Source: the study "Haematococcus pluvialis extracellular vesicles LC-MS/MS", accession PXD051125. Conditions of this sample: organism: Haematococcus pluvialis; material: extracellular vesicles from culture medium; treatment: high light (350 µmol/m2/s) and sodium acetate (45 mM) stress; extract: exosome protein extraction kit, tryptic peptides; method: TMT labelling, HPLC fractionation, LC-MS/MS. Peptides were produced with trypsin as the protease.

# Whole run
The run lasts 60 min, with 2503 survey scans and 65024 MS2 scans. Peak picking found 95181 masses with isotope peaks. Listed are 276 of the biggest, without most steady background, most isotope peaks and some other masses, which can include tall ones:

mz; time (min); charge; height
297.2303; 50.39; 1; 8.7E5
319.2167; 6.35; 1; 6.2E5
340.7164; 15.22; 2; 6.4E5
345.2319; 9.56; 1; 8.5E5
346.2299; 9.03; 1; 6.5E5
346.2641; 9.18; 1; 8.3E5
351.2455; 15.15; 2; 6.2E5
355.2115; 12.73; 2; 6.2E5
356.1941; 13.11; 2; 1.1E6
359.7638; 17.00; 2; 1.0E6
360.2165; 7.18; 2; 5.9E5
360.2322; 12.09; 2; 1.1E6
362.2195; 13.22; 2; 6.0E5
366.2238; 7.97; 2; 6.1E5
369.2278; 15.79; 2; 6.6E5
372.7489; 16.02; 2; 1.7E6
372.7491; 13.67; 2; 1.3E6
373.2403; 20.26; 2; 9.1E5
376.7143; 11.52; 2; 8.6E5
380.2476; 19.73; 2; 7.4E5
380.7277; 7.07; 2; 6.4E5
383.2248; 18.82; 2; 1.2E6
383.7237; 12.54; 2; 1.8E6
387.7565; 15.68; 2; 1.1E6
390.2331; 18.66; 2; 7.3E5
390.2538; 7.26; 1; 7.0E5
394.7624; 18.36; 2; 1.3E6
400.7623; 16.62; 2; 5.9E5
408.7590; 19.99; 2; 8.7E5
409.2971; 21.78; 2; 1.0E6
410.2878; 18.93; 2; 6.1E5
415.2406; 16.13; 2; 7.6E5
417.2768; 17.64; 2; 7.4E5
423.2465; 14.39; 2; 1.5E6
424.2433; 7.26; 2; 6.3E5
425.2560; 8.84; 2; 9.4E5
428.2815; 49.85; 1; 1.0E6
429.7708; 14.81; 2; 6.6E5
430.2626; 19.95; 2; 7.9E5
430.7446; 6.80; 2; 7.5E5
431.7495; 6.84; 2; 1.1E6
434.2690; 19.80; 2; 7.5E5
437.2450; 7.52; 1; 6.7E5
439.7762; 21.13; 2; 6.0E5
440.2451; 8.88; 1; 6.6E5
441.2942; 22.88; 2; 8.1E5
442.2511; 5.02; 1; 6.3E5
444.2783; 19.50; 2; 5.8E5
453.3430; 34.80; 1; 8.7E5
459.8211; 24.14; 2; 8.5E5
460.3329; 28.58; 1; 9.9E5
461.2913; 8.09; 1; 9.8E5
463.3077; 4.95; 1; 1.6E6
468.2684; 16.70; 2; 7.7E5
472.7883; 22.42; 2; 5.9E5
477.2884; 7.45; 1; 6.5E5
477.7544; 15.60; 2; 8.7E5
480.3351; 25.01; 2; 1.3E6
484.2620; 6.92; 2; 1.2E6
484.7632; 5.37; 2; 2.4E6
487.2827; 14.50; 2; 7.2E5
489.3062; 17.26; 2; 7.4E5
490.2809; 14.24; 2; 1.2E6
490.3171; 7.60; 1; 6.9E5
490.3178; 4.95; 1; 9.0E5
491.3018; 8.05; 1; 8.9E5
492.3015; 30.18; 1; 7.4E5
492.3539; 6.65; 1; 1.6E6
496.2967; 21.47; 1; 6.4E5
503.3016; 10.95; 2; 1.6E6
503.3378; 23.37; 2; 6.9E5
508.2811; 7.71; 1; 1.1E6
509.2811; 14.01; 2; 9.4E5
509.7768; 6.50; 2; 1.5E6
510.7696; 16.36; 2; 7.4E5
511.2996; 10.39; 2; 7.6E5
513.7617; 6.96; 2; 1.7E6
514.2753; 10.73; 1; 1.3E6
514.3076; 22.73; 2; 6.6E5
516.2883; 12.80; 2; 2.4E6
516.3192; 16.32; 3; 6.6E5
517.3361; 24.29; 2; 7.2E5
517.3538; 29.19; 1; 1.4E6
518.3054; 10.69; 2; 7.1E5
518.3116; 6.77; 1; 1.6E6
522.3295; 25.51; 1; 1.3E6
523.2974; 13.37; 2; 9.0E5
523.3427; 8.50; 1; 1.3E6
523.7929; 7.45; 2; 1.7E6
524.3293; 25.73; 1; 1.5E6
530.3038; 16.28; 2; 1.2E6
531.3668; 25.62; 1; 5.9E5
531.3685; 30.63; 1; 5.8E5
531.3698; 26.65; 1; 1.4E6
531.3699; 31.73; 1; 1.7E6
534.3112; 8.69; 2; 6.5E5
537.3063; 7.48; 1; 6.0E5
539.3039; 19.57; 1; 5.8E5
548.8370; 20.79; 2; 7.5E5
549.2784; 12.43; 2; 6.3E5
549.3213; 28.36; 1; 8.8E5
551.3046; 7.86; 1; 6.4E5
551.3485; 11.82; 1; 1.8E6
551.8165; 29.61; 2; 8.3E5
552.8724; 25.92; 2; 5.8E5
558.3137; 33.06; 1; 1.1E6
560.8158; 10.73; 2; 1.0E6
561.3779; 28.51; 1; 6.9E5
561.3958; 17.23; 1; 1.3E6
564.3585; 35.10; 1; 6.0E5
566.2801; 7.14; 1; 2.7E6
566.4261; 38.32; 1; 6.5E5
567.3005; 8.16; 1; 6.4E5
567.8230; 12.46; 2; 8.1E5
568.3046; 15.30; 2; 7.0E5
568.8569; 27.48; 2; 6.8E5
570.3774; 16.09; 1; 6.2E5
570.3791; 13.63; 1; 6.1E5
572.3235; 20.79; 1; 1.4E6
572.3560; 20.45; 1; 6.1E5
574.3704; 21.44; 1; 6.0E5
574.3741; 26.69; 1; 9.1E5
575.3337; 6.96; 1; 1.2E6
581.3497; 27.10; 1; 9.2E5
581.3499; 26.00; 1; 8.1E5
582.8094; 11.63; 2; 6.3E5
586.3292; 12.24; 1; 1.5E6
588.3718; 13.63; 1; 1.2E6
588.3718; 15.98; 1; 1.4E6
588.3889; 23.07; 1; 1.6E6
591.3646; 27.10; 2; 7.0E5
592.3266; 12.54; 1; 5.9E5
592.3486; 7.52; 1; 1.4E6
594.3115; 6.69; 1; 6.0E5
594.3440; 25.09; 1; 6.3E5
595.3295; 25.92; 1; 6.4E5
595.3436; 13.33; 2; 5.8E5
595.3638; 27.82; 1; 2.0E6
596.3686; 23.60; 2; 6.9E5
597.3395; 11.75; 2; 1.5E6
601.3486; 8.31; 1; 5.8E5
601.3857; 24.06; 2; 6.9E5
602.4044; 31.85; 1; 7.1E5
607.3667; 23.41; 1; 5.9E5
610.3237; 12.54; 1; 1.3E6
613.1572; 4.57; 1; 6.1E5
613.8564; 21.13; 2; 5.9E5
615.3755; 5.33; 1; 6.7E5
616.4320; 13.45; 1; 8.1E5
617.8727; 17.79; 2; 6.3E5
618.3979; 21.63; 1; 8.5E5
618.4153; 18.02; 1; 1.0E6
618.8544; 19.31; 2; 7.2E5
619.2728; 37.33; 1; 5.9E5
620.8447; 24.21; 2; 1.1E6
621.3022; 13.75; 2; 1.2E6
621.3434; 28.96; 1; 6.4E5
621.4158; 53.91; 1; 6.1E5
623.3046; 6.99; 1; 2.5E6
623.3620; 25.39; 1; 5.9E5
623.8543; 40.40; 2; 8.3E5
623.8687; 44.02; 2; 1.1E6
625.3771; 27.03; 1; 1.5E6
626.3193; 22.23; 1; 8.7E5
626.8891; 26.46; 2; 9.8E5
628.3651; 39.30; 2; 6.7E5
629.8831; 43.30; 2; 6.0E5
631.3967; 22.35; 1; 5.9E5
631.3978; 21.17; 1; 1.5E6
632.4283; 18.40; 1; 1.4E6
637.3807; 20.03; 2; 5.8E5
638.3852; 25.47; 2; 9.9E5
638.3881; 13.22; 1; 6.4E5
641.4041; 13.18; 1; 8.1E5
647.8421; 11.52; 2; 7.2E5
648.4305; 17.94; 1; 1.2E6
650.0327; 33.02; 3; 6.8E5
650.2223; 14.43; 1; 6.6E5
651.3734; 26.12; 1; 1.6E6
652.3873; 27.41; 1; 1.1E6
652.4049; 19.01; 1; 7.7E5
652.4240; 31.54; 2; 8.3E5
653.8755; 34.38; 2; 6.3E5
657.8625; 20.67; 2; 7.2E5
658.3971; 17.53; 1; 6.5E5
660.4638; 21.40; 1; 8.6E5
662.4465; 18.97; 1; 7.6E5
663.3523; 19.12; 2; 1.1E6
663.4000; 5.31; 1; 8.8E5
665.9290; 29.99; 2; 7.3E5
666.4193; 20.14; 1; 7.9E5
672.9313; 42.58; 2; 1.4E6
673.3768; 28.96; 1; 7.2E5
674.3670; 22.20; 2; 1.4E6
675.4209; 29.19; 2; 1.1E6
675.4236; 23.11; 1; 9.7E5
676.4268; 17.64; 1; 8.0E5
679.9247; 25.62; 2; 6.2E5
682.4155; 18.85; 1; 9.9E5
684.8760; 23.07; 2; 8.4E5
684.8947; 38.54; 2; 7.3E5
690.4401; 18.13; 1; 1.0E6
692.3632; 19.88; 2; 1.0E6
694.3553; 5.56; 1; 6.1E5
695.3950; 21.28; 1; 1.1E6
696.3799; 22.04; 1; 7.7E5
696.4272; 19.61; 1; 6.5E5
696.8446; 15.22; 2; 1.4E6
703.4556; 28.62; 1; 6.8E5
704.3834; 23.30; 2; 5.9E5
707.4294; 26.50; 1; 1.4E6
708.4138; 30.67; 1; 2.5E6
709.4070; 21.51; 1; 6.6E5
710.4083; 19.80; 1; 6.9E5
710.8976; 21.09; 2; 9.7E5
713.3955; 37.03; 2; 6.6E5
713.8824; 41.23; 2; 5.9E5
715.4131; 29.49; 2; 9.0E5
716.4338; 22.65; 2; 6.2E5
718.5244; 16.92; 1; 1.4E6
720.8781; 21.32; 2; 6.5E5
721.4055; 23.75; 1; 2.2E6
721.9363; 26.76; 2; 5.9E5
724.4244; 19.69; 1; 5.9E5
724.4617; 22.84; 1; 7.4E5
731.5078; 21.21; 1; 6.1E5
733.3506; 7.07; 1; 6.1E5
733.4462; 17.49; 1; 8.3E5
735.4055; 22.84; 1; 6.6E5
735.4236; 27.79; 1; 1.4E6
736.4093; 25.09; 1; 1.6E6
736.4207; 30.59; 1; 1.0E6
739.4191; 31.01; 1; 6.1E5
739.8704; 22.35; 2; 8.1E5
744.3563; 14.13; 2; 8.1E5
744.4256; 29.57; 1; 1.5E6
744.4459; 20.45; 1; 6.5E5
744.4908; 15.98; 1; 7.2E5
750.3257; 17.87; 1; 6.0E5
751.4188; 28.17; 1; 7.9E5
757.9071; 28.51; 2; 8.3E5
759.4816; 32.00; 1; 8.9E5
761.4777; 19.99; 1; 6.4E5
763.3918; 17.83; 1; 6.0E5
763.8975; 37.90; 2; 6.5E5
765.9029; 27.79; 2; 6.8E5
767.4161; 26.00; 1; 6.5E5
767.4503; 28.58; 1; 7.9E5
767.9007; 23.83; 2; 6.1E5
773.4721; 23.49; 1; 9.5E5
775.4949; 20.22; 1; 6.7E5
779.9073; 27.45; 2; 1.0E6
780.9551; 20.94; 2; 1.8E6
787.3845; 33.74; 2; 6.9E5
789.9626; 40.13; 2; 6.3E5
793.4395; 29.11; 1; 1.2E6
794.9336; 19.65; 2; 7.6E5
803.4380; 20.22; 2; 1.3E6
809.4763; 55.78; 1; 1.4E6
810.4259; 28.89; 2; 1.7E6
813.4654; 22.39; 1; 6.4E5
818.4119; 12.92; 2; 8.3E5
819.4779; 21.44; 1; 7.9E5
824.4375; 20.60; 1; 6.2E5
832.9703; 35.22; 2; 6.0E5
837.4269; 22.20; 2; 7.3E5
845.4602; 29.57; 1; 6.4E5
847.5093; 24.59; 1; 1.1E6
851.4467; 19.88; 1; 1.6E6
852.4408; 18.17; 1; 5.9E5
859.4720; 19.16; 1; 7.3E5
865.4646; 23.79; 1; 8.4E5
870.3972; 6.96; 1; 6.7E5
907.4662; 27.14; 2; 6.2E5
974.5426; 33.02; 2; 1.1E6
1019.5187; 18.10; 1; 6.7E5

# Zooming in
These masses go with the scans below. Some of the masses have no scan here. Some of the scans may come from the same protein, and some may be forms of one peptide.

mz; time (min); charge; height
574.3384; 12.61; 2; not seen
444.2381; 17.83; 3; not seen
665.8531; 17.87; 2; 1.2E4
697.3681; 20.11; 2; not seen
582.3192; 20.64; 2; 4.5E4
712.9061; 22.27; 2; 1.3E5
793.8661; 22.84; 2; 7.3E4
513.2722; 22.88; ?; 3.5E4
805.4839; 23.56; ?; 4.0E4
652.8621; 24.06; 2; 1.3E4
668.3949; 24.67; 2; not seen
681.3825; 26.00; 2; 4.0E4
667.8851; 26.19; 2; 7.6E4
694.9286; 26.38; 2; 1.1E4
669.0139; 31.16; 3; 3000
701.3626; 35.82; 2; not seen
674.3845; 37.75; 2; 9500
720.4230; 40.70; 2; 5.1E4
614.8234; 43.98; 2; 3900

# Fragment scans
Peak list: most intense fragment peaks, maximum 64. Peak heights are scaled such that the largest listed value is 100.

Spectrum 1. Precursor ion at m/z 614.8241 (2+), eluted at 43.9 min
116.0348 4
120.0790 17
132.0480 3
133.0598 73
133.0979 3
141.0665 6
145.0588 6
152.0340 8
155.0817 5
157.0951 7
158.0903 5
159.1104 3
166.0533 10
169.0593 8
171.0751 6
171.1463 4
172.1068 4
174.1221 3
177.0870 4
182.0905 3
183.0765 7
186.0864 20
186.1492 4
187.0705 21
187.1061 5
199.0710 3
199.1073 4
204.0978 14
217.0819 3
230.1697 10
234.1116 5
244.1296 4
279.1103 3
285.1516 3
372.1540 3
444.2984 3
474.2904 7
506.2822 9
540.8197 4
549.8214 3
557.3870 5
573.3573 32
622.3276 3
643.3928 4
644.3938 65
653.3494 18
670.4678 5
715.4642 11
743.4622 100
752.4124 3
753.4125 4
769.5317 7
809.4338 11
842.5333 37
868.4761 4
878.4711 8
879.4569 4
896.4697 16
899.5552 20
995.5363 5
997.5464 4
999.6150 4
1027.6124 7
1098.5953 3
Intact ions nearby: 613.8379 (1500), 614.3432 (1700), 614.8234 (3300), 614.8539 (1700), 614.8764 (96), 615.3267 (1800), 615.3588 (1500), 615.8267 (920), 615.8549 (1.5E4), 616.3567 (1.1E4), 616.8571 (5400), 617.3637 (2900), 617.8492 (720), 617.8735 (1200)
Assignments:
116.0348  y1-NH3
120.0790  imm F
133.0598  y1
217.0819  y2-NH3
230.1697  tag ion
234.1116  y2
244.1296  VGS internal
506.2822  b2
653.3494  b3
752.4124  b4
809.4338  b5
868.4761  a6
878.4711  b6-H2O
896.4697  b6
995.5363  b7
Proposed peptide: (tmt)-EFFVGSVTN (confident, 99%)

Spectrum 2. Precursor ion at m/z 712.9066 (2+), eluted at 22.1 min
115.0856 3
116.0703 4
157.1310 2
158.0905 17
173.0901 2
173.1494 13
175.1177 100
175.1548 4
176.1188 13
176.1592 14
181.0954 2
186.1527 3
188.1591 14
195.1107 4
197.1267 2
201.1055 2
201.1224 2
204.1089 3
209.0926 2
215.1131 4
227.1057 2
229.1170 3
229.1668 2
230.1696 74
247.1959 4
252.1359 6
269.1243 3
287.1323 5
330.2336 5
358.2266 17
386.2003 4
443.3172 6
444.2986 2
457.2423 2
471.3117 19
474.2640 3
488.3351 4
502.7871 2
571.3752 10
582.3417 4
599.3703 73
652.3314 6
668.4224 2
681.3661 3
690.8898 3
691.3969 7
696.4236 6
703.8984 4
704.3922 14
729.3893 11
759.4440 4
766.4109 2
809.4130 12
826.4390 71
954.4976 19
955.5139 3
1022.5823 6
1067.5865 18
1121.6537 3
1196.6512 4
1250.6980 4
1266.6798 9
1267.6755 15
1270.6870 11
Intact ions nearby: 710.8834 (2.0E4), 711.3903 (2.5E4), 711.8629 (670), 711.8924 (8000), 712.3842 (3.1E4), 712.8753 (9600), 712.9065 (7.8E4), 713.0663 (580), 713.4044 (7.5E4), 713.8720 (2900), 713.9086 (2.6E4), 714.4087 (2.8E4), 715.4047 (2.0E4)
Assignments:
158.0905  y1-NH3
173.0901  TA internal
175.1177  y1
176.1188  y1 iso1
195.1107  PP internal
201.1224  VE-CO internal
229.1170  VE internal
230.1696  tag ion
252.1359  PPG internal
287.1323  y2-NH3
330.2336  a1
358.2266  b1
386.2003  y3-NH3
443.3172  a2
457.2423  y4-NH3
471.3117  b2
474.2640  y4
571.3752  a3
582.3417  b3-NH3
599.3703  b3
696.4236  b4
703.8984  parent-H2O^2+
704.3922  parent-NH3^2+
729.3893  y7
809.4130  y8-NH3
826.4390  y8
954.4976  y9
1022.5823  b8
1067.5865  y10
1121.6537  b9
1250.6980  b10
Proposed peptide: (tmt)-QLQPPGTAVER (confident, 99%)

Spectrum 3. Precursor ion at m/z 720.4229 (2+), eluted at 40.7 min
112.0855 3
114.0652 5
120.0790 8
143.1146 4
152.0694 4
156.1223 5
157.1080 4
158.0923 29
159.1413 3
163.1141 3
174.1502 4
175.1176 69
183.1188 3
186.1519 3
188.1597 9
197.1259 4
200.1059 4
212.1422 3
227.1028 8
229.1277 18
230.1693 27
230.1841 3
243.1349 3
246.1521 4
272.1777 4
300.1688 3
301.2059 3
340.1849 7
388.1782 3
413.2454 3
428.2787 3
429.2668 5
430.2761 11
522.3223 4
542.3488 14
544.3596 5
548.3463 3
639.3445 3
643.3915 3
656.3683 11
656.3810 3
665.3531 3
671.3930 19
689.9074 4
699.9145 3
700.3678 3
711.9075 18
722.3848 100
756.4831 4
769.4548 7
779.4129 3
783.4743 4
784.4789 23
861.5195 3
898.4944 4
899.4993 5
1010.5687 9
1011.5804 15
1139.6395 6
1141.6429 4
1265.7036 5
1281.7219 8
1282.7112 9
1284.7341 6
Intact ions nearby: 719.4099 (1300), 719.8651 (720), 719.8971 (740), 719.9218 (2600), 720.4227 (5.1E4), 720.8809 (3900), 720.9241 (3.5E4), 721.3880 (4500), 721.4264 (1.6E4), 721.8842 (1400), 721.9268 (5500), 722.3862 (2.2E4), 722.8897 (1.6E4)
Assignments:
112.0855  imm R-NH3
157.1080  y1-H2O
158.0923  y1-NH3
175.1176  y1
227.1028  PE internal
229.1277  y2-NH3
230.1693  tag ion
243.1349  IE internal
246.1521  y2
300.1688  y3-NH3
301.2059  b1
340.1849  ELP internal
413.2454  y4-NH3
429.2668  b2
430.2761  y4
542.3488  b3
639.3445  y6-NH3
643.3915  a4
656.3683  y6
671.3930  b4
711.9075  parent-NH3^2+
756.4831  a5
769.4548  y7
784.4789  b5
898.4944  y8
1010.5687  b7
1011.5804  y9
1139.6395  y10
Proposed peptide: (tmt)-AQIELPELAAR (confident, 99%)

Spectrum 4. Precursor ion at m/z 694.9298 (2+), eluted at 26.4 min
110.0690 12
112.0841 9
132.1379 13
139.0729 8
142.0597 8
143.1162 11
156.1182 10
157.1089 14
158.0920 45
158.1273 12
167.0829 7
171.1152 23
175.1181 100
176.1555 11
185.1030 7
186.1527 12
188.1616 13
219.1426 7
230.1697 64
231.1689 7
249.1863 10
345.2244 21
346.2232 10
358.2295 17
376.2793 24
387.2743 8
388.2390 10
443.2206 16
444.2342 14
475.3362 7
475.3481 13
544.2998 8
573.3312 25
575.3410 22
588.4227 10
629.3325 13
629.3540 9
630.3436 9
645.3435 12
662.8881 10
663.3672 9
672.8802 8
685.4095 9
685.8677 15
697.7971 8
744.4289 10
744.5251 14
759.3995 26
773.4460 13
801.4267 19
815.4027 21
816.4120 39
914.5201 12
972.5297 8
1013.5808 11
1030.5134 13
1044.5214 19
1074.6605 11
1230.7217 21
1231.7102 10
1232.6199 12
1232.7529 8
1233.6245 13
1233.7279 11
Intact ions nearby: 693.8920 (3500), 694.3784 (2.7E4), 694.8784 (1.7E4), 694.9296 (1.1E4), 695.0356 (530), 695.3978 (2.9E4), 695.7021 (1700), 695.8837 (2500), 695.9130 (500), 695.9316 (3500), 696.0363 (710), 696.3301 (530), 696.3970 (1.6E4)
Assignments:
230.1697  tag ion
376.2793  y1
388.2390  b2
475.3481  y2
588.4227  y3
645.3435  b4
744.5251  y5
801.4267  b6
914.5201  b7
1013.5808  b8
Proposed peptide: (tmt)-SAQEGVLVK(tmt) (likely, 65%)

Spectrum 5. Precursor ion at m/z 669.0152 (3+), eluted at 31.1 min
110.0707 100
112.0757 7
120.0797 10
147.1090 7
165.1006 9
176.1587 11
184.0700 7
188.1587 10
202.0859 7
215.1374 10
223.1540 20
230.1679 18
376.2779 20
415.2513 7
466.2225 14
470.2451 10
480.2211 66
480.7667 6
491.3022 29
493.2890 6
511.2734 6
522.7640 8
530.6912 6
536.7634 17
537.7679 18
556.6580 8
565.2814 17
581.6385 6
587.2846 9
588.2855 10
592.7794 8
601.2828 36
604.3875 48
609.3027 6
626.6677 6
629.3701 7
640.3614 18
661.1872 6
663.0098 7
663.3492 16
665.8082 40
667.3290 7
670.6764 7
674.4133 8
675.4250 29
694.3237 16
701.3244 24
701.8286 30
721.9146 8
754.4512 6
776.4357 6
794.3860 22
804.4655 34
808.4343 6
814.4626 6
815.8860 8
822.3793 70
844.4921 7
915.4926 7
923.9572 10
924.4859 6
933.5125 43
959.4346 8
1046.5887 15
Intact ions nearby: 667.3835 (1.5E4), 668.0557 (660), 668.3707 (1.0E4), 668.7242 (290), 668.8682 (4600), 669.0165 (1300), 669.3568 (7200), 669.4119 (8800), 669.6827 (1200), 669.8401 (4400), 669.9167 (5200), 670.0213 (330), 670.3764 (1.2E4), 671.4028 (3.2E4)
Assignments:
110.0707  imm H
230.1679  tag ion
376.2779  y1
480.2211  b6^2+
491.3022  y2
536.7634  b7^2+
565.2814  b3
592.7794  b8-NH3^2+
601.2828  b8^2+
604.3875  y3
663.0098  parent-H2O^3+
663.3492  parent-NH3^3+
665.8082  b9^2+
675.4250  y4
694.3237  b4
701.3244  b10^2+
701.8286  b10^2+ iso1
794.3860  a5
804.4655  y5
822.3793  b5
915.4926  y6-H2O
933.5125  y6
959.4346  b6
1046.5887  y7
Proposed peptide: (tmt)-YGDEQHLEEALDK(tmt) (confident, 99%)

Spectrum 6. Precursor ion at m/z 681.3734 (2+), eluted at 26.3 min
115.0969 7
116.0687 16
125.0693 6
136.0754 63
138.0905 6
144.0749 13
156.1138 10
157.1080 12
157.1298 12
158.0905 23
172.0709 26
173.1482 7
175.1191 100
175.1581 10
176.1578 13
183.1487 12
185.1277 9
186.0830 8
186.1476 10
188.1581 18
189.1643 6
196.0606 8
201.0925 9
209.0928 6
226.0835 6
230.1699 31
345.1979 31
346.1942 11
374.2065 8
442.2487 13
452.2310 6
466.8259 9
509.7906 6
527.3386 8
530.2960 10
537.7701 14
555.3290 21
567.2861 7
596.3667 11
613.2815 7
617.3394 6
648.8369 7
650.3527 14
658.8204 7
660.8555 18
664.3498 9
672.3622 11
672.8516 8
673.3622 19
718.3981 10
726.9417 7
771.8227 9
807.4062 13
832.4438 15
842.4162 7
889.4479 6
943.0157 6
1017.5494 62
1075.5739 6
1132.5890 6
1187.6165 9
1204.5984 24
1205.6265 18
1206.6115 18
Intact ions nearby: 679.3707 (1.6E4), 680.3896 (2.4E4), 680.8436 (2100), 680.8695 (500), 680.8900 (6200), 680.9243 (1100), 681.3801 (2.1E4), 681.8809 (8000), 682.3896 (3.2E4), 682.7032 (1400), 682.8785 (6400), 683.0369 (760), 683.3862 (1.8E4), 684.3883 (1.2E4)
Assignments:
136.0754  imm Y
144.0749  NG-CO internal
157.1080  y1-H2O
158.0905  y1-NH3
172.0709  NG internal
175.1191  y1
185.1277  AI internal
230.1699  tag ion
345.1979  b1
374.2065  PLY internal
442.2487  b2
452.2310  y8-NH3^2+
527.3386  a3
530.2960  y5
555.3290  b3
672.3622  parent-H2O^2+
672.8516  parent-NH3^2+
718.3981  b4
807.4062  y7
832.4438  b5
889.4479  b6
1017.5494  y9
1187.6165  b9
Proposed peptide: (tmt)-DPLYNGNAIR (confident, 99%)

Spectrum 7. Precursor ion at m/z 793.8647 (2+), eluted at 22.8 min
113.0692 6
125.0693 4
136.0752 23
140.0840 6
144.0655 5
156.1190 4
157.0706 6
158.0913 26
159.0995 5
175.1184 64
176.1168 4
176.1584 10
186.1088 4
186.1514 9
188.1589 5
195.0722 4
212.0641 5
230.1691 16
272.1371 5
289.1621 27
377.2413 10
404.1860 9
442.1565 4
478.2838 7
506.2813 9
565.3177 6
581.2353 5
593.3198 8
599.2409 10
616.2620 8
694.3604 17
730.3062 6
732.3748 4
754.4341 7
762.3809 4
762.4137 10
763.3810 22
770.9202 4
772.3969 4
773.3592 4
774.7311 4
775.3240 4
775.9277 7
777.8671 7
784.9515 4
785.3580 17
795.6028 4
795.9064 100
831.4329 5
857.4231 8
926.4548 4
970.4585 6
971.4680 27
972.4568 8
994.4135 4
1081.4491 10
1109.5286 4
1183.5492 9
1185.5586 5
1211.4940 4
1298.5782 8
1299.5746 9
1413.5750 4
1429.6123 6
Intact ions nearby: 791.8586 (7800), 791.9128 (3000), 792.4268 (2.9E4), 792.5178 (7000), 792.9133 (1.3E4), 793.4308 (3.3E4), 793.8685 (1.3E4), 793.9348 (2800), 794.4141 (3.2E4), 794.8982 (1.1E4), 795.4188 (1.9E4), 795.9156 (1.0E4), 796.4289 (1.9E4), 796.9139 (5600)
Assignments:
136.0752  imm Y
158.0913  y1-NH3
175.1184  y1
230.1691  tag ion
272.1371  y2-NH3
289.1621  y2
377.2413  b1
404.1860  y3
442.1565  NPDD internal
478.2838  a2
506.2813  b2
565.3177  a3
593.3198  b3
599.2409  y5-NH3
616.2620  y5
694.3604  b4
730.3062  y6
785.3580  parent-NH3^2+
857.4231  b5
971.4680  b6
994.4135  y8
1081.4491  y9
1183.5492  b8
1298.5782  b9
1299.5746  b9 iso1
Proposed peptide: (tmt)-FESTYNPDDNR (confident, 99%)

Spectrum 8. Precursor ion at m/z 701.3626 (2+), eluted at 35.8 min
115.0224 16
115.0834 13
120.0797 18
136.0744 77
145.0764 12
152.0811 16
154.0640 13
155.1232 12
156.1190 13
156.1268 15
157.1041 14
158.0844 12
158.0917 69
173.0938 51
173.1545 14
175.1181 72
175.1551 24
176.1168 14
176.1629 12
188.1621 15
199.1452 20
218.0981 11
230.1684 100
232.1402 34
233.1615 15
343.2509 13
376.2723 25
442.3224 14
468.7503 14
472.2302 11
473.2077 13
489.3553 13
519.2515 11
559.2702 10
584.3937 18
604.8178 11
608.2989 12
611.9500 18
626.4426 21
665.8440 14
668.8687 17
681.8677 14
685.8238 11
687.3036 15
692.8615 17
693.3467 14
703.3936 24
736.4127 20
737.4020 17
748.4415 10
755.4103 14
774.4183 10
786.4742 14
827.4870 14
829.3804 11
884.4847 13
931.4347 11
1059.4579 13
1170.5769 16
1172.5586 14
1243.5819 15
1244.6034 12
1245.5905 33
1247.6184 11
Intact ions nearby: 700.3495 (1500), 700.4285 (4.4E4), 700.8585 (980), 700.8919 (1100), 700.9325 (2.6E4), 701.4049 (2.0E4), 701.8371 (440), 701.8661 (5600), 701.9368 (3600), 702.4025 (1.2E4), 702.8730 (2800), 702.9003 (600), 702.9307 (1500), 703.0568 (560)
Assignments:
120.0797  imm F
136.0744  imm Y
158.0917  y1-NH3
175.1181  y1
230.1684  tag ion
232.1402  y2
343.2509  b1
519.2515  y5
692.8615  parent-NH3^2+
736.4127  b4
829.3804  y7
1059.4579  y9
1170.5769  b8
Proposed peptide: (tmt)-LETYFSAEGR (confident, 99%)

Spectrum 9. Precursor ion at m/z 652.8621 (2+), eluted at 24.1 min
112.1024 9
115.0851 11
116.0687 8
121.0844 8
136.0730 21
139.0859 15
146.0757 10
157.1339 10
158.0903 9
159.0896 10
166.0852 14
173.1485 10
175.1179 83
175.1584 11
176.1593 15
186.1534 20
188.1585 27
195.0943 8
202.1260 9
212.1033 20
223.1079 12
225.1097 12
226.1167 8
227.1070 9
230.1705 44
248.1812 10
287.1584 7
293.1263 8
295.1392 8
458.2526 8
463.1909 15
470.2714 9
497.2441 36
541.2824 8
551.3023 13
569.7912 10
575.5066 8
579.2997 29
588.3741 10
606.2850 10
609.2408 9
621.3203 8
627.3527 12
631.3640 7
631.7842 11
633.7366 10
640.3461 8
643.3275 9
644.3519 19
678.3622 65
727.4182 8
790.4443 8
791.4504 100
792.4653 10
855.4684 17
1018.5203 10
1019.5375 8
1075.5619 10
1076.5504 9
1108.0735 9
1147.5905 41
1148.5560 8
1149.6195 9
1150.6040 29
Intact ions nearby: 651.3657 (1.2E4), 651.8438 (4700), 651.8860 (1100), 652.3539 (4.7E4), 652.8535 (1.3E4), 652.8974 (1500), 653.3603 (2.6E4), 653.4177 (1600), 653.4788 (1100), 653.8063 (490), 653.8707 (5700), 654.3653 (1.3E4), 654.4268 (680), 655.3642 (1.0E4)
Assignments:
136.0730  imm Y
158.0903  y1-NH3
175.1179  y1
230.1705  tag ion
497.2441  y4-NH3
551.3023  a3
579.2997  b3
627.3527  y5
644.3519  parent-NH3^2+
678.3622  b4
791.4504  b5
855.4684  y7
1018.5203  y8
Proposed peptide: (tmt)-GYEVLPNQR (likely, 80%)

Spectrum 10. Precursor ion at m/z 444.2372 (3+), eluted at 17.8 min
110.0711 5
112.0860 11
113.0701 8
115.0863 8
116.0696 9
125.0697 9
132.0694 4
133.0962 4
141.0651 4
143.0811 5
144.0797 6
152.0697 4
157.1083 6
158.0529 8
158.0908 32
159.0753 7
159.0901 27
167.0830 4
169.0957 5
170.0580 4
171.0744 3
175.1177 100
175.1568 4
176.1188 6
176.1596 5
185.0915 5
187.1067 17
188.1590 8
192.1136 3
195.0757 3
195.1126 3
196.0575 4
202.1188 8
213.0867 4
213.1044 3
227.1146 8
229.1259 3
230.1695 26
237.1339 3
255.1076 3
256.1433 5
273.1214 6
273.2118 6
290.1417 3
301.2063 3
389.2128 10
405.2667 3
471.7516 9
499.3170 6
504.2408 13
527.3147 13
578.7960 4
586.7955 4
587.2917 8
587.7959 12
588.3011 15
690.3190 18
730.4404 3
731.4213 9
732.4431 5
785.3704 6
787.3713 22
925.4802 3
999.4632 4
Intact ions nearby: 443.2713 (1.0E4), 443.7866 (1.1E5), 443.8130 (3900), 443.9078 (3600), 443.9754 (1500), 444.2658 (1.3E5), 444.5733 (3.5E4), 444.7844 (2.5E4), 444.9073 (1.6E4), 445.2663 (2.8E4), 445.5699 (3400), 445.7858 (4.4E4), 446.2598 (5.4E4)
Assignments:
112.0860  imm R-NH3
157.1083  y1-H2O
158.0908  y1-NH3
159.0901  imm W
175.1177  y1
176.1188  y1 iso1
195.1126  y3^2+
230.1695  tag ion
273.1214  y2-NH3
273.2118  a1
290.1417  y2
301.2063  b1
389.2128  y3
471.7516  b6^2+
504.2408  y4
527.3147  b3-NH3
578.7960  b8^2+
690.3190  y5
787.3713  y6
925.4802  b6-NH3
Proposed peptide: (tmt)-ASRPWDVDR (confident, 99%)

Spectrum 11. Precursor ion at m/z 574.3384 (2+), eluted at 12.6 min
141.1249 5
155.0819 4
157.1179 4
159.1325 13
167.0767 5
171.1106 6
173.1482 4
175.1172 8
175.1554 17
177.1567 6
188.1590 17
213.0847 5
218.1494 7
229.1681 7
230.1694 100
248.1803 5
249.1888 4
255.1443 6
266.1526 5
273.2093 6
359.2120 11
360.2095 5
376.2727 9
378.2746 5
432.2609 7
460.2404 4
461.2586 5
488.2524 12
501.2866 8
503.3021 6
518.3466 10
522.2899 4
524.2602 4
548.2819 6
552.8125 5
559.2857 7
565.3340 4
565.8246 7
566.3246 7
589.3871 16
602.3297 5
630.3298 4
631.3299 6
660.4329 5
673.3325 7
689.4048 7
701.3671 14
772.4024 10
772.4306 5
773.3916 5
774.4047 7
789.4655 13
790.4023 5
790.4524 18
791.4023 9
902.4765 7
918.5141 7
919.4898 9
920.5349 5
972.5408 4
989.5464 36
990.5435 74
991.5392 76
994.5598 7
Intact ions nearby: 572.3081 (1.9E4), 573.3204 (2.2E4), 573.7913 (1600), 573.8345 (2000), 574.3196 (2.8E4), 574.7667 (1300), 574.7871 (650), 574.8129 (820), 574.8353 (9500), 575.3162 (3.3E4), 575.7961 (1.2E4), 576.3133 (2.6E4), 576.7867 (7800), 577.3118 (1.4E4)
Assignments:
230.1694  tag ion
359.2120  b1
376.2727  y1
488.2524  b2
518.3466  y3
559.2857  b3
565.3340  parent-H2O^2+
565.8246  parent-NH3^2+
566.3246  parent-NH3^2+ iso1
589.3871  y4
602.3297  a4
630.3298  b4
660.4329  y5
701.3671  b5
772.4024  b6
772.4306  y6-NH3
789.4655  y6
Proposed peptide: (tmt)-EEAAAAK(tmt) (probable, 95%)

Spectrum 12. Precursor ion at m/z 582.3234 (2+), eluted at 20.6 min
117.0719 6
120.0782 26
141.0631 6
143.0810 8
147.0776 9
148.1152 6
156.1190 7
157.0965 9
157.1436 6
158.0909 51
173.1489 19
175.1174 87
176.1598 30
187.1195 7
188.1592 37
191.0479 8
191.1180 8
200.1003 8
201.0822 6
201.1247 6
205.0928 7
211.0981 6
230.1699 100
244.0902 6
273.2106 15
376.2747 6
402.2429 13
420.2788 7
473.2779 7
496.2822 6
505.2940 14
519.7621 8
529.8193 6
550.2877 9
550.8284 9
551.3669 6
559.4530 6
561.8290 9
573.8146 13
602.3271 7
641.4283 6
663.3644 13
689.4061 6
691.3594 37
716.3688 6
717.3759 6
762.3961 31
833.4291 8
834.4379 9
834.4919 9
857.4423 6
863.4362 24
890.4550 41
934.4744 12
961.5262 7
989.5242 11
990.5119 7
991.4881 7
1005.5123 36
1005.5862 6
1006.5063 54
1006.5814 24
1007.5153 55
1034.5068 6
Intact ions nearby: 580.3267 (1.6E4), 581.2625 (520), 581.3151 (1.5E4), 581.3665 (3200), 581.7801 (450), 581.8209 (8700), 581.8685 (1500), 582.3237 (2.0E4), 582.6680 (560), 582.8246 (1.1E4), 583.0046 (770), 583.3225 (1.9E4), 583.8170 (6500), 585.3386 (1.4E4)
Assignments:
120.0782  imm F
158.0909  y1-NH3
175.1174  y1
200.1003  AAG internal
230.1699  tag ion
244.0902  GGE internal
273.2106  a1
402.2429  y4
420.2788  a2
473.2779  y5
505.2940  b3
573.8146  parent-NH3^2+
602.3271  y6
663.3644  a5
691.3594  b5
716.3688  y8
762.3961  b6
833.4291  b7
863.4362  y9
890.4550  b8
961.5262  a9
989.5242  b9
Proposed peptide: (tmt)-AFGGEAAGVR (confident, 99%)

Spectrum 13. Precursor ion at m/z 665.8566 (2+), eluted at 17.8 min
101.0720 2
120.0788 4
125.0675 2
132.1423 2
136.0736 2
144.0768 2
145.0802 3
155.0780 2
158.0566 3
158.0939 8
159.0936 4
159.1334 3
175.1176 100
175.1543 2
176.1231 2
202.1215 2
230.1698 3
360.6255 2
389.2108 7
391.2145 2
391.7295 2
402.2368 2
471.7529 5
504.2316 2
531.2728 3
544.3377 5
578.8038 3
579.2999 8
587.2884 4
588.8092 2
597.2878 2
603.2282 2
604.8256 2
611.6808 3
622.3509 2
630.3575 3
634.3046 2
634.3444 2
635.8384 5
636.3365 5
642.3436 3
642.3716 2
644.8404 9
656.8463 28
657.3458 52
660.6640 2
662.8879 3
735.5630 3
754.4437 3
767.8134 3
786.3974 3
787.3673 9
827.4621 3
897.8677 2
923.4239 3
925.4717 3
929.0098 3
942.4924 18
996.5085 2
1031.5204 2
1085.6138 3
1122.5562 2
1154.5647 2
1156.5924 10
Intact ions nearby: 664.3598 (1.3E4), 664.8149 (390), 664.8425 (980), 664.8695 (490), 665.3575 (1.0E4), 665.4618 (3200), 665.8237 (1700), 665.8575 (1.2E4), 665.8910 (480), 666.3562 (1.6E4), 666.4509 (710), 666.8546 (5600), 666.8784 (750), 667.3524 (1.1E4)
Same neutral mass as scan 10, in a different charge state and at about the same time. Recurring here: that scan's b6^2+, b8^2+, y1, y3, y4 and y6.
Assignments:
158.0939  y1-NH3
159.0936  imm W
175.1176  y1
176.1231  y1 iso1
230.1698  tag ion
389.2108  y3
471.7529  b6^2+
504.2316  y4
544.3377  b3
578.8038  b8^2+
656.8463  parent-H2O^2+
657.3458  parent-NH3^2+
787.3673  y6
827.4621  b5
925.4717  b6-NH3
942.4924  b6
1156.5924  b8
Proposed peptide: (tmt)-ASRPWDVDR (likely, 75%)

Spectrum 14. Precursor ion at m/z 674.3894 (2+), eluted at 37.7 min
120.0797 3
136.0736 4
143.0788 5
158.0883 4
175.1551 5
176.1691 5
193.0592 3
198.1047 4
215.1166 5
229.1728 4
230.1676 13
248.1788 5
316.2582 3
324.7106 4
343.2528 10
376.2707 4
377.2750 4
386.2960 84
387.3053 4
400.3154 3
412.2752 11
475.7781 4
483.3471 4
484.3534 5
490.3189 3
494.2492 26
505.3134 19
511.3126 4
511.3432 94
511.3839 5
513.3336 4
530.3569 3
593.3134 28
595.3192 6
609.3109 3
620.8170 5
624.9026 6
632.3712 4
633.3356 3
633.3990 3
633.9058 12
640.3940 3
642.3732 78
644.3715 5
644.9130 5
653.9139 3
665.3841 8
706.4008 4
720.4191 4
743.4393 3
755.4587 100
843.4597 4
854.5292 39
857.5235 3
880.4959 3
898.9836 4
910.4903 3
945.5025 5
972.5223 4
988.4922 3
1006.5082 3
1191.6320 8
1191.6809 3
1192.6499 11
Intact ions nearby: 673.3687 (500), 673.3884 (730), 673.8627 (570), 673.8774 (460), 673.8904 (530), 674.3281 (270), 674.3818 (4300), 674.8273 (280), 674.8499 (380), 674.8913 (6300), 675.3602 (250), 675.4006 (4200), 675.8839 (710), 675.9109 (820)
Assignments:
230.1676  tag ion
343.2528  b1
376.2707  y1
494.2492  b2
505.3134  y2
593.3134  b3
642.3732  y3
665.3841  parent-H2O^2+
706.4008  b4
755.4587  y4
843.4597  b5
854.5292  y5
988.4922  y6-NH3
Proposed peptide: (tmt)-LC(triox)VLHEK(tmt) (probable, 90%)

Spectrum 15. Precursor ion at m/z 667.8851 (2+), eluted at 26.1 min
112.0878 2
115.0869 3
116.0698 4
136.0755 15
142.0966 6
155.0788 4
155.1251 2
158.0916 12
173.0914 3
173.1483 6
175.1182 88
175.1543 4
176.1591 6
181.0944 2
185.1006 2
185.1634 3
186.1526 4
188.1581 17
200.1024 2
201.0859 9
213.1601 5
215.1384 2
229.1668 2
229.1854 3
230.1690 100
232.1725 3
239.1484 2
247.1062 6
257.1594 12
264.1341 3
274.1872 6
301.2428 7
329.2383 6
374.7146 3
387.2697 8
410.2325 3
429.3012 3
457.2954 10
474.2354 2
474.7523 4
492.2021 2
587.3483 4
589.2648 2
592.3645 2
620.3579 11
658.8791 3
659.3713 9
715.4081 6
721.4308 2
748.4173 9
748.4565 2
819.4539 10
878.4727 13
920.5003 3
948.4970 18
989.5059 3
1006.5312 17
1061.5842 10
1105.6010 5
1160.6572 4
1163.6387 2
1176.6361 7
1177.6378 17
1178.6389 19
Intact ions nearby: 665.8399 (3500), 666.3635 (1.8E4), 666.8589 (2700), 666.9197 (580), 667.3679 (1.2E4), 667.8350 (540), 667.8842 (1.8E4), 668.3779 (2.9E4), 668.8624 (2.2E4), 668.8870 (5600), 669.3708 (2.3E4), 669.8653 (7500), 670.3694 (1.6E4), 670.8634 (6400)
Assignments:
112.0878  imm R-NH3
136.0755  imm Y
158.0916  y1-NH3
173.0914  AE-CO internal
175.1182  y1
185.1634  IV-CO internal
200.1024  QA internal
201.0859  AE internal
213.1601  IV internal
230.1690  tag ion
257.1594  y2-NH3
274.1872  y2
301.2428  a1
329.2383  b1
387.2697  y3
429.3012  a2
457.2954  b2
587.3483  y5
592.3645  a3
620.3579  b3
658.8791  parent-H2O^2+
659.3713  parent-NH3^2+
715.4081  y6
748.4173  b4
819.4539  b5
878.4727  y7
920.5003  a6
948.4970  b6
989.5059  y8-NH3
1006.5312  y8
1061.5842  b7
1160.6572  b8
Proposed peptide: (tmt)-VQYQAEIVR (confident, 99%)

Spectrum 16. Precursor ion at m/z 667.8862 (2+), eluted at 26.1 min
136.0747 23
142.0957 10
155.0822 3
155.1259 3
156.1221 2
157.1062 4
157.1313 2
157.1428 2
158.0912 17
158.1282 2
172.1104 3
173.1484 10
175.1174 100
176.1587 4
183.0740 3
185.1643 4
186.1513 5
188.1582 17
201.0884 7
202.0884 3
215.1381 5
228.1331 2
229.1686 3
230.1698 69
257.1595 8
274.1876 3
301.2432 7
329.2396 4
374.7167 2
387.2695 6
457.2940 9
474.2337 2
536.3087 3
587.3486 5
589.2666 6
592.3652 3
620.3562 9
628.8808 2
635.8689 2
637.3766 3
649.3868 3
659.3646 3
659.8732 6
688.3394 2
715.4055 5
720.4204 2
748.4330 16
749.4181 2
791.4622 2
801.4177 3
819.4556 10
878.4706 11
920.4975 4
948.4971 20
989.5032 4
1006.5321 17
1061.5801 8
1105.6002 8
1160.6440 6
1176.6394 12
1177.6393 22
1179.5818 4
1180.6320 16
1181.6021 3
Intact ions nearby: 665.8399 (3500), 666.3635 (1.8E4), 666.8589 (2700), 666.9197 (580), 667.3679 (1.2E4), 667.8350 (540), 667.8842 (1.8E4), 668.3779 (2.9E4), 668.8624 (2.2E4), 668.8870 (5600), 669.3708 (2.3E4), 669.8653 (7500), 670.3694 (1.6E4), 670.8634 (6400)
Same precursor as scan 15 and at about the same time. Recurring here: scan 15's b8, y1, y2, y3, y5, y6, y7 and y8.
Assignments:
136.0747  imm Y
157.1062  y1-H2O
158.0912  y1-NH3
175.1174  y1
183.0740  AE-H2O internal
201.0884  AE internal
230.1698  tag ion
257.1595  y2-NH3
274.1876  y2
301.2432  a1
329.2396  b1
387.2695  y3
457.2940  b2
587.3486  y5
592.3652  a3
620.3562  b3
659.3646  parent-NH3^2+
715.4055  y6
720.4204  a4
748.4330  b4
791.4622  a5
819.4556  b5
878.4706  y7
920.4975  a6
948.4971  b6
989.5032  y8-NH3
1006.5321  y8
1061.5801  b7
1160.6440  b8
Proposed peptide: (tmt)-VQYQAEIVR (confident, 99%)

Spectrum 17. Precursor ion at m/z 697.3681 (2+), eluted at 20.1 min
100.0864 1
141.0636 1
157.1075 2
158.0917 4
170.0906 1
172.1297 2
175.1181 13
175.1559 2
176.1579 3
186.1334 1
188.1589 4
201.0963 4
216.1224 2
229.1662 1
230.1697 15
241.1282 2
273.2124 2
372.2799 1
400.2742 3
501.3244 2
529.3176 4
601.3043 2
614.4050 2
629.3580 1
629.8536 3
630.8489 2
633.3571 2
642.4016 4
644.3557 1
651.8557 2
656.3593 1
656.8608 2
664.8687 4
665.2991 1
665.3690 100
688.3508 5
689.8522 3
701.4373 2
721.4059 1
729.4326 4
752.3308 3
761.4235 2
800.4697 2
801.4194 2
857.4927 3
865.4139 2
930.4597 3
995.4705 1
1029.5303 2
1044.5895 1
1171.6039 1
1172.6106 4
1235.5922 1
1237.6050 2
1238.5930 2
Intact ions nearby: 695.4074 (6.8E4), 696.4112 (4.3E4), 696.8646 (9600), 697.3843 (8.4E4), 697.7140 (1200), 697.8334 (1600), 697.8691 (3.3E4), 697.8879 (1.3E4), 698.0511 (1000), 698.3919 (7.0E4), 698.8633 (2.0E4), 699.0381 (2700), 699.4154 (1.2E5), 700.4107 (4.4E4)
Assignments:
157.1075  y1-H2O
158.0917  y1-NH3
175.1181  y1
230.1697  tag ion
273.2124  a1
372.2799  a2
400.2742  b2
501.3244  a3
529.3176  b3
601.3043  y6-CH4SO
614.4050  a4
642.4016  b4
665.2991  y6
665.3690  parent-CH4SO^2+
701.4373  a5
729.4326  b5
752.3308  y7
800.4697  b6
801.4194  y8-CH4SO
857.4927  b7
865.4139  y8
930.4597  y9-CH4SO
1029.5303  y10-CH4SO
Proposed peptide: (tmt)-AVELSAGTNM(ox)R (confident, 99%)

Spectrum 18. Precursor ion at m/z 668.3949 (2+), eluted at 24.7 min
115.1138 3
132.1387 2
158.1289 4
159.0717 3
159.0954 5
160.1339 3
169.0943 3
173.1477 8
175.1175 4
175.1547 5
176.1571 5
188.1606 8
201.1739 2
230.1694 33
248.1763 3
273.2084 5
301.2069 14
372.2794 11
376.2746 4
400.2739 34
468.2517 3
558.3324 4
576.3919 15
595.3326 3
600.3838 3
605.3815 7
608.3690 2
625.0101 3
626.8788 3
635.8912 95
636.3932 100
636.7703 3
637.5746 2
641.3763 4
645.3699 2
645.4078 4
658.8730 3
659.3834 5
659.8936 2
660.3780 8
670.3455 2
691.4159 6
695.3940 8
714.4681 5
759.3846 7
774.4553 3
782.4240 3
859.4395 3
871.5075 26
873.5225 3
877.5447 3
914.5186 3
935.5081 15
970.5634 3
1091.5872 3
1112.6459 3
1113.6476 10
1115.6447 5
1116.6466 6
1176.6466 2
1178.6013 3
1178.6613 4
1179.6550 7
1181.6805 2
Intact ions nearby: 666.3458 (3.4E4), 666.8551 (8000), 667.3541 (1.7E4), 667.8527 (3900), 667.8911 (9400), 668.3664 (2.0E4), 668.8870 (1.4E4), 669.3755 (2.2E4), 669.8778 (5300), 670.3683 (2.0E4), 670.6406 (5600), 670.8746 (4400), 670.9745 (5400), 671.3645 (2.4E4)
Assignments:
230.1694  tag ion
273.2084  a1
301.2069  b1
372.2794  a2
376.2746  y1
400.2739  b2
468.2517  y6^2+
576.3919  y3
635.8912  parent-CH4SO^2+
636.3932  parent-CH4SO^2+ iso1
658.8730  parent-H2O^2+
659.3834  parent-NH3^2+
691.4159  y4
695.3940  b5-CH4SO
759.3846  b5
774.4553  y5-CH4SO
782.4240  b6-CH4SO
871.5075  y6-CH4SO
935.5081  y6
Proposed peptide: (tmt)-AVPM(ox)DSLK(tmt) via the M+1 peak (confident, 98%)

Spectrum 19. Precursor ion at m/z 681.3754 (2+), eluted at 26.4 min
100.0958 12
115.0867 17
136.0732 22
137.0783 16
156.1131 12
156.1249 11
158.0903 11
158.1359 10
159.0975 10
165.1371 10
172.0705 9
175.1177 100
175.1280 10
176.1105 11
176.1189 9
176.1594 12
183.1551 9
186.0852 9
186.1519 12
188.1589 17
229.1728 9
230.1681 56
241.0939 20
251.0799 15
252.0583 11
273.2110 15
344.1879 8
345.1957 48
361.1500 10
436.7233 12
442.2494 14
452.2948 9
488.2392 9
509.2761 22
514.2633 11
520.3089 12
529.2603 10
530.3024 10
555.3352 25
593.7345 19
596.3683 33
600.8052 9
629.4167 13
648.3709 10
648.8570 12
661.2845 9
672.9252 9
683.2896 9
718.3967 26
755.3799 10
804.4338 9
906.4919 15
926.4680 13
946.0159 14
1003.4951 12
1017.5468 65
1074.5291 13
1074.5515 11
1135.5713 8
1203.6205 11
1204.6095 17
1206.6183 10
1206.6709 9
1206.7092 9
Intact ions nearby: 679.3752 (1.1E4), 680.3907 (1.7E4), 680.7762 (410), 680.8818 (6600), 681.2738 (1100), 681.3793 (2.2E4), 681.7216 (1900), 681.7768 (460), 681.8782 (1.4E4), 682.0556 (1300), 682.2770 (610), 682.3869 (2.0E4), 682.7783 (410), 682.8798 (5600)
Same precursor as scan 6 and at about the same time. The peaks in common include that scan's b1, b2, b3, b4, y1, y5 and y9.
Assignments:
136.0732  imm Y
158.0903  y1-NH3
175.1177  y1
176.1189  y1 iso1
230.1681  tag ion
345.1957  b1
442.2494  b2
509.2761  y9^2+
530.3024  y5
555.3352  b3
718.3967  b4
1003.4951  b7
1017.5468  y9
1074.5515  b8
Proposed peptide: (tmt)-DPLYNGNAIR (confident, 99%)

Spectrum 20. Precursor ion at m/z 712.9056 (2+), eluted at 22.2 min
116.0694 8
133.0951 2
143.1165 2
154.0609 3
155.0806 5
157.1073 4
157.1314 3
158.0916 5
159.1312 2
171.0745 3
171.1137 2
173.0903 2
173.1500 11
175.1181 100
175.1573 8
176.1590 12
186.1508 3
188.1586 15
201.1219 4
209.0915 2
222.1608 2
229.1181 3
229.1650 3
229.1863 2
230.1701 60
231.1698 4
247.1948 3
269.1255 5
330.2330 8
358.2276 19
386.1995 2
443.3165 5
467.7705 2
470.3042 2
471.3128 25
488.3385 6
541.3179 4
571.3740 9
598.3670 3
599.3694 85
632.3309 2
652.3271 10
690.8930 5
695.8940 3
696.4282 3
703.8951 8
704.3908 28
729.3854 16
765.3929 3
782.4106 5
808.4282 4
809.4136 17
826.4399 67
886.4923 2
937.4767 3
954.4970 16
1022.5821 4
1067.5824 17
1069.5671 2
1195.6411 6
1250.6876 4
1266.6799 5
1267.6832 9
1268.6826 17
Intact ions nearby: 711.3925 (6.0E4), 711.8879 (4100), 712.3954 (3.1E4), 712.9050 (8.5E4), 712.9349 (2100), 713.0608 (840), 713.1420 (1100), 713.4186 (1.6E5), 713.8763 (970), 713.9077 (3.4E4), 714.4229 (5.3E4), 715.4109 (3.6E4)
The same precursor as scan 2 and at about the same time. The peaks in common include that scan's b4, b8, b10, y1, y7, y8, y9 and y10.
Assignments:
143.1165  AV-CO internal
155.0806  PG internal
157.1073  y1-H2O
158.0916  y1-NH3
171.1137  AV internal
173.0903  TA internal
175.1181  y1
201.1219  VE-CO internal
229.1181  VE internal
230.1701  tag ion
330.2330  a1
358.2276  b1
386.1995  y3-NH3
443.3165  a2
471.3128  b2
571.3740  a3
599.3694  b3
632.3309  y6
696.4282  b4
703.8951  parent-H2O^2+
704.3908  parent-NH3^2+
729.3854  y7
808.4282  y8-H2O
809.4136  y8-NH3
826.4399  y8
937.4767  y9-NH3
954.4970  y9
1022.5821  b8
1067.5824  y10
1250.6876  b10
Proposed peptide: (tmt)-QLQPPGTAVER (confident, 99%)

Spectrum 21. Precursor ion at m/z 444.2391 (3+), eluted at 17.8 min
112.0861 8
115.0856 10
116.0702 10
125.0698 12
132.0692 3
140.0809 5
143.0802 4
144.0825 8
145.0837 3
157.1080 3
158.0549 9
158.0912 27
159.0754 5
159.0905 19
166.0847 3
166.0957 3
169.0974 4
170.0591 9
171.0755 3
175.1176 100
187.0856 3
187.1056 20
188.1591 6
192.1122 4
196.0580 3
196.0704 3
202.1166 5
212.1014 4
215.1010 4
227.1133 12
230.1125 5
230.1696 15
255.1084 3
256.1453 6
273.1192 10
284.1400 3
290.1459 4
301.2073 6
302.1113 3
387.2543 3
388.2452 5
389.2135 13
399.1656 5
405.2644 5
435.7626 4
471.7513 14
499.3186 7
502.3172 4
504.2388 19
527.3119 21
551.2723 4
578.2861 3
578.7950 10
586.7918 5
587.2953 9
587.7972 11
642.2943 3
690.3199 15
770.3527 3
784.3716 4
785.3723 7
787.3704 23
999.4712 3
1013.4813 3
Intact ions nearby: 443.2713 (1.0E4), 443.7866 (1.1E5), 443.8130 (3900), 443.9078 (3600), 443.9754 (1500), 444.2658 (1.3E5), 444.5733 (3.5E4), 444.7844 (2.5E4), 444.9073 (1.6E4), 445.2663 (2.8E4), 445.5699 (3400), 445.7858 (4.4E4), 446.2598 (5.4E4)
The same precursor as scan 10 and at about the same time. The peaks in common include scan 10's b6^2+, b8^2+, y1, y2, y3, y4, y5 and y6.
Assignments:
112.0861  imm R-NH3
157.1080  y1-H2O
158.0912  y1-NH3
159.0905  imm W
175.1176  y1
187.1056  DV-CO internal
215.1010  DV internal
230.1696  tag ion
256.1453  PW-CO internal
273.1192  y2-NH3
284.1400  PW internal
290.1459  y2
301.2073  b1
302.1113  WD internal
389.2135  y3
399.1656  PWD internal
471.7513  b6^2+
504.2388  y4
527.3119  b3-NH3
578.7950  b8^2+
690.3199  y5
770.3527  y6-NH3
787.3704  y6
1013.4813  y8-NH3
Proposed peptide: (tmt)-ASRPWDVDR (confident, 99%)

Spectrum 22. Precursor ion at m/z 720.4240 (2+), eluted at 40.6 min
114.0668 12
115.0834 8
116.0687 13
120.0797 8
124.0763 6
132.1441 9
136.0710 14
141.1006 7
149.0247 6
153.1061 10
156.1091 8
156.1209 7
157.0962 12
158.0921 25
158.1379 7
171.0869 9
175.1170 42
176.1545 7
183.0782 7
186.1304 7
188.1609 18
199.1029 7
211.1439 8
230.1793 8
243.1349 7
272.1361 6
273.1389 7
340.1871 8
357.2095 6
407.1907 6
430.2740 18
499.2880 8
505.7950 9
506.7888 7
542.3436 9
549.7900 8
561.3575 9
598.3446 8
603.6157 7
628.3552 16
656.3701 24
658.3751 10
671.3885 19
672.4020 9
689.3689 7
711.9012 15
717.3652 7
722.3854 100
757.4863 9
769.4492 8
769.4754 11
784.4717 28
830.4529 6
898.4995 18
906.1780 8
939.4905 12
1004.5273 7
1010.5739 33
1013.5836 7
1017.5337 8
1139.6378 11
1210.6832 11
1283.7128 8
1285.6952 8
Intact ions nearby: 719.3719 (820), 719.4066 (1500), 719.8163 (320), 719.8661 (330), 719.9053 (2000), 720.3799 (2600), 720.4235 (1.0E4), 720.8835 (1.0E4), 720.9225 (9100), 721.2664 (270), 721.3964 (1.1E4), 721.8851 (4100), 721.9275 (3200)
The same precursor as scan 3 and at about the same time. Shared peaks include scan 3's b5, b7, y1, y4, y6, y7, y8 and y10.
Assignments:
158.0921  y1-NH3
175.1170  y1
340.1871  ELP internal
430.2740  y4
542.3436  b3
656.3701  y6
671.3885  b4
711.9012  parent-NH3^2+
769.4492  y7
784.4717  b5
898.4995  y8
1010.5739  b7
1139.6378  y10
Proposed peptide: (tmt)-AQIELPELAAR (confident, 99%)

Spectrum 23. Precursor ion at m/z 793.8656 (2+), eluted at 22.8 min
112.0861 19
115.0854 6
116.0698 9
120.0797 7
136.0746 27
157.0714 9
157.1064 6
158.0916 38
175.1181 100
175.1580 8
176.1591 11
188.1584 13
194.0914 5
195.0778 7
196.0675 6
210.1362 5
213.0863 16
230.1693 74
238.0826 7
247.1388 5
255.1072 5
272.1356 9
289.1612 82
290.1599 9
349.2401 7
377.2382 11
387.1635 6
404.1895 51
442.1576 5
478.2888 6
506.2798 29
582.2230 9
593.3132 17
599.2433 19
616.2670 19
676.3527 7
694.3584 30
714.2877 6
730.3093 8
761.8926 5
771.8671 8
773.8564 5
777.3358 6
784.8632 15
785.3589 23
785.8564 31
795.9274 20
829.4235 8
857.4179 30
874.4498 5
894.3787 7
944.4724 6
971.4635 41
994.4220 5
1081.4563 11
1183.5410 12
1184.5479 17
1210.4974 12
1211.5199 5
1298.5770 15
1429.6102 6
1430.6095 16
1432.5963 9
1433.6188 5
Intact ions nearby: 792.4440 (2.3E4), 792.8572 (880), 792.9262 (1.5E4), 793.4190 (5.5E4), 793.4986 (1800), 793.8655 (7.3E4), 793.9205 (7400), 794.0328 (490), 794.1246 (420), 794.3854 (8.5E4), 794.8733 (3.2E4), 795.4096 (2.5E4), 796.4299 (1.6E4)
The same precursor as scan 7 and at about the same time. Recurring here: scan 7's b9, y1, y2, y3, y5, y6, y8 and y9.
Assignments:
112.0861  imm R-NH3
120.0797  imm F
136.0746  imm Y
157.1064  y1-H2O
158.0916  y1-NH3
175.1181  y1
213.0863  PD internal
230.1693  tag ion
272.1356  y2-NH3
289.1612  y2
349.2401  a1
377.2382  b1
387.1635  y3-NH3
404.1895  y3
442.1576  NPDD internal
478.2888  a2
506.2798  b2
593.3132  b3
599.2433  y5-NH3
616.2670  y5
676.3527  b4-H2O
694.3584  b4
730.3093  y6
784.8632  parent-H2O^2+
785.3589  parent-NH3^2+
785.8564  parent-NH3^2+ iso1
829.4235  a5
857.4179  b5
971.4635  b6
994.4220  y8
1081.4563  y9
1183.5410  b8
1184.5479  b8 iso1
1210.4974  y10
1298.5770  b9
Proposed peptide: (tmt)-FESTYNPDDNR (confident, 99%)

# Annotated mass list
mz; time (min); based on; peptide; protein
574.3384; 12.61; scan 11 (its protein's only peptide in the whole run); (tmt)-EEAAAAK(tmt); RRM domain-containing protein (A0A699Z2Q7) (rests on one peptide)
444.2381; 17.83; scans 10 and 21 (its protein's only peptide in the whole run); (tmt)-ASRPWDVDR; 3-oxoacyl-[acyl-carrier-protein] synthase (G9B652) (rests on one peptide)
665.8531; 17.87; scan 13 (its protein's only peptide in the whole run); (tmt)-ASRPWDVDR (uncertain); 3-oxoacyl-[acyl-carrier-protein] synthase (G9B652), if the peptide is right (rests on one peptide)
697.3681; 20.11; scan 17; (tmt)-AVELSAGTNM(ox)R; ER membrane protein complex subunit 2 (A0A699ZI50)
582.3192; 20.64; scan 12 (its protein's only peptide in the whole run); (tmt)-AFGGEAAGVR; Hflx-type G domain-containing protein (A0A699Z1B3) (rests on one peptide)
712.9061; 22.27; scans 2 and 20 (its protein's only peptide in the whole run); (tmt)-QLQPPGTAVER; VOC domain-containing protein (A0A699YLY4) (rests on one peptide)
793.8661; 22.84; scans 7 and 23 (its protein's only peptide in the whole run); (tmt)-FESTYNPDDNR; SEC7 domain-containing protein (A0A699Z5B5) (rests on one peptide)
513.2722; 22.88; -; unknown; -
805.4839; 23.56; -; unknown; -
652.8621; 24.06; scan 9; (tmt)-GYEVLPNQR (uncertain); Acyl-[acyl-carrier-protein] hydrolase (G9B653), if the peptide is right
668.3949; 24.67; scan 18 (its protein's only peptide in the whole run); (tmt)-AVPM(ox)DSLK(tmt) via the M+1 peak; Uncharacterized protein (A0A699ZX38) (rests on one peptide)
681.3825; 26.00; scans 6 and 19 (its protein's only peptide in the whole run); (tmt)-DPLYNGNAIR; Selenoprotein O (A0A699YS90) (rests on one peptide)
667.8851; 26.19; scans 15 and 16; (tmt)-VQYQAEIVR; Methyltransferase (A0A699YVB1)
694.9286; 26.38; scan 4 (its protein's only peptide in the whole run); (tmt)-SAQEGVLVK(tmt) (uncertain); Uncharacterized protein (A0A699ZLX2), if the peptide is right (rests on one peptide)
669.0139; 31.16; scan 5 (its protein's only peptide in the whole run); (tmt)-YGDEQHLEEALDK(tmt); Thylakoid membrane protein (A0A6A0A9L5) (rests on one peptide)
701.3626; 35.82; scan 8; (tmt)-LETYFSAEGR; Acyl-[acyl-carrier-protein] hydrolase (G9B653)
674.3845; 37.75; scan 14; (tmt)-LC(triox)VLHEK(tmt); ALB of Bos taurus, a contaminant
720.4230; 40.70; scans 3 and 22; (tmt)-AQIELPELAAR; ER membrane protein complex subunit 2 (A0A699ZI50)
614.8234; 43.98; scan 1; (tmt)-EFFVGSVTN; Methyltransferase (A0A699YVB1)

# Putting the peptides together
- Scans 1, 15 and 16: 2 peptides of Methyltransferase (HaLaN_10116, A0A699YVB1, Haematococcus lacustris). These scans cover residues 42-50 and 86-94 of its 262 residues.
- Scans 3, 17 and 22: 2 peptides of ER membrane protein complex subunit 2 (HaLaN_15347, A0A699ZI50, Haematococcus lacustris). These scans cover residues 223-233 and 258-268 of its 300 residues.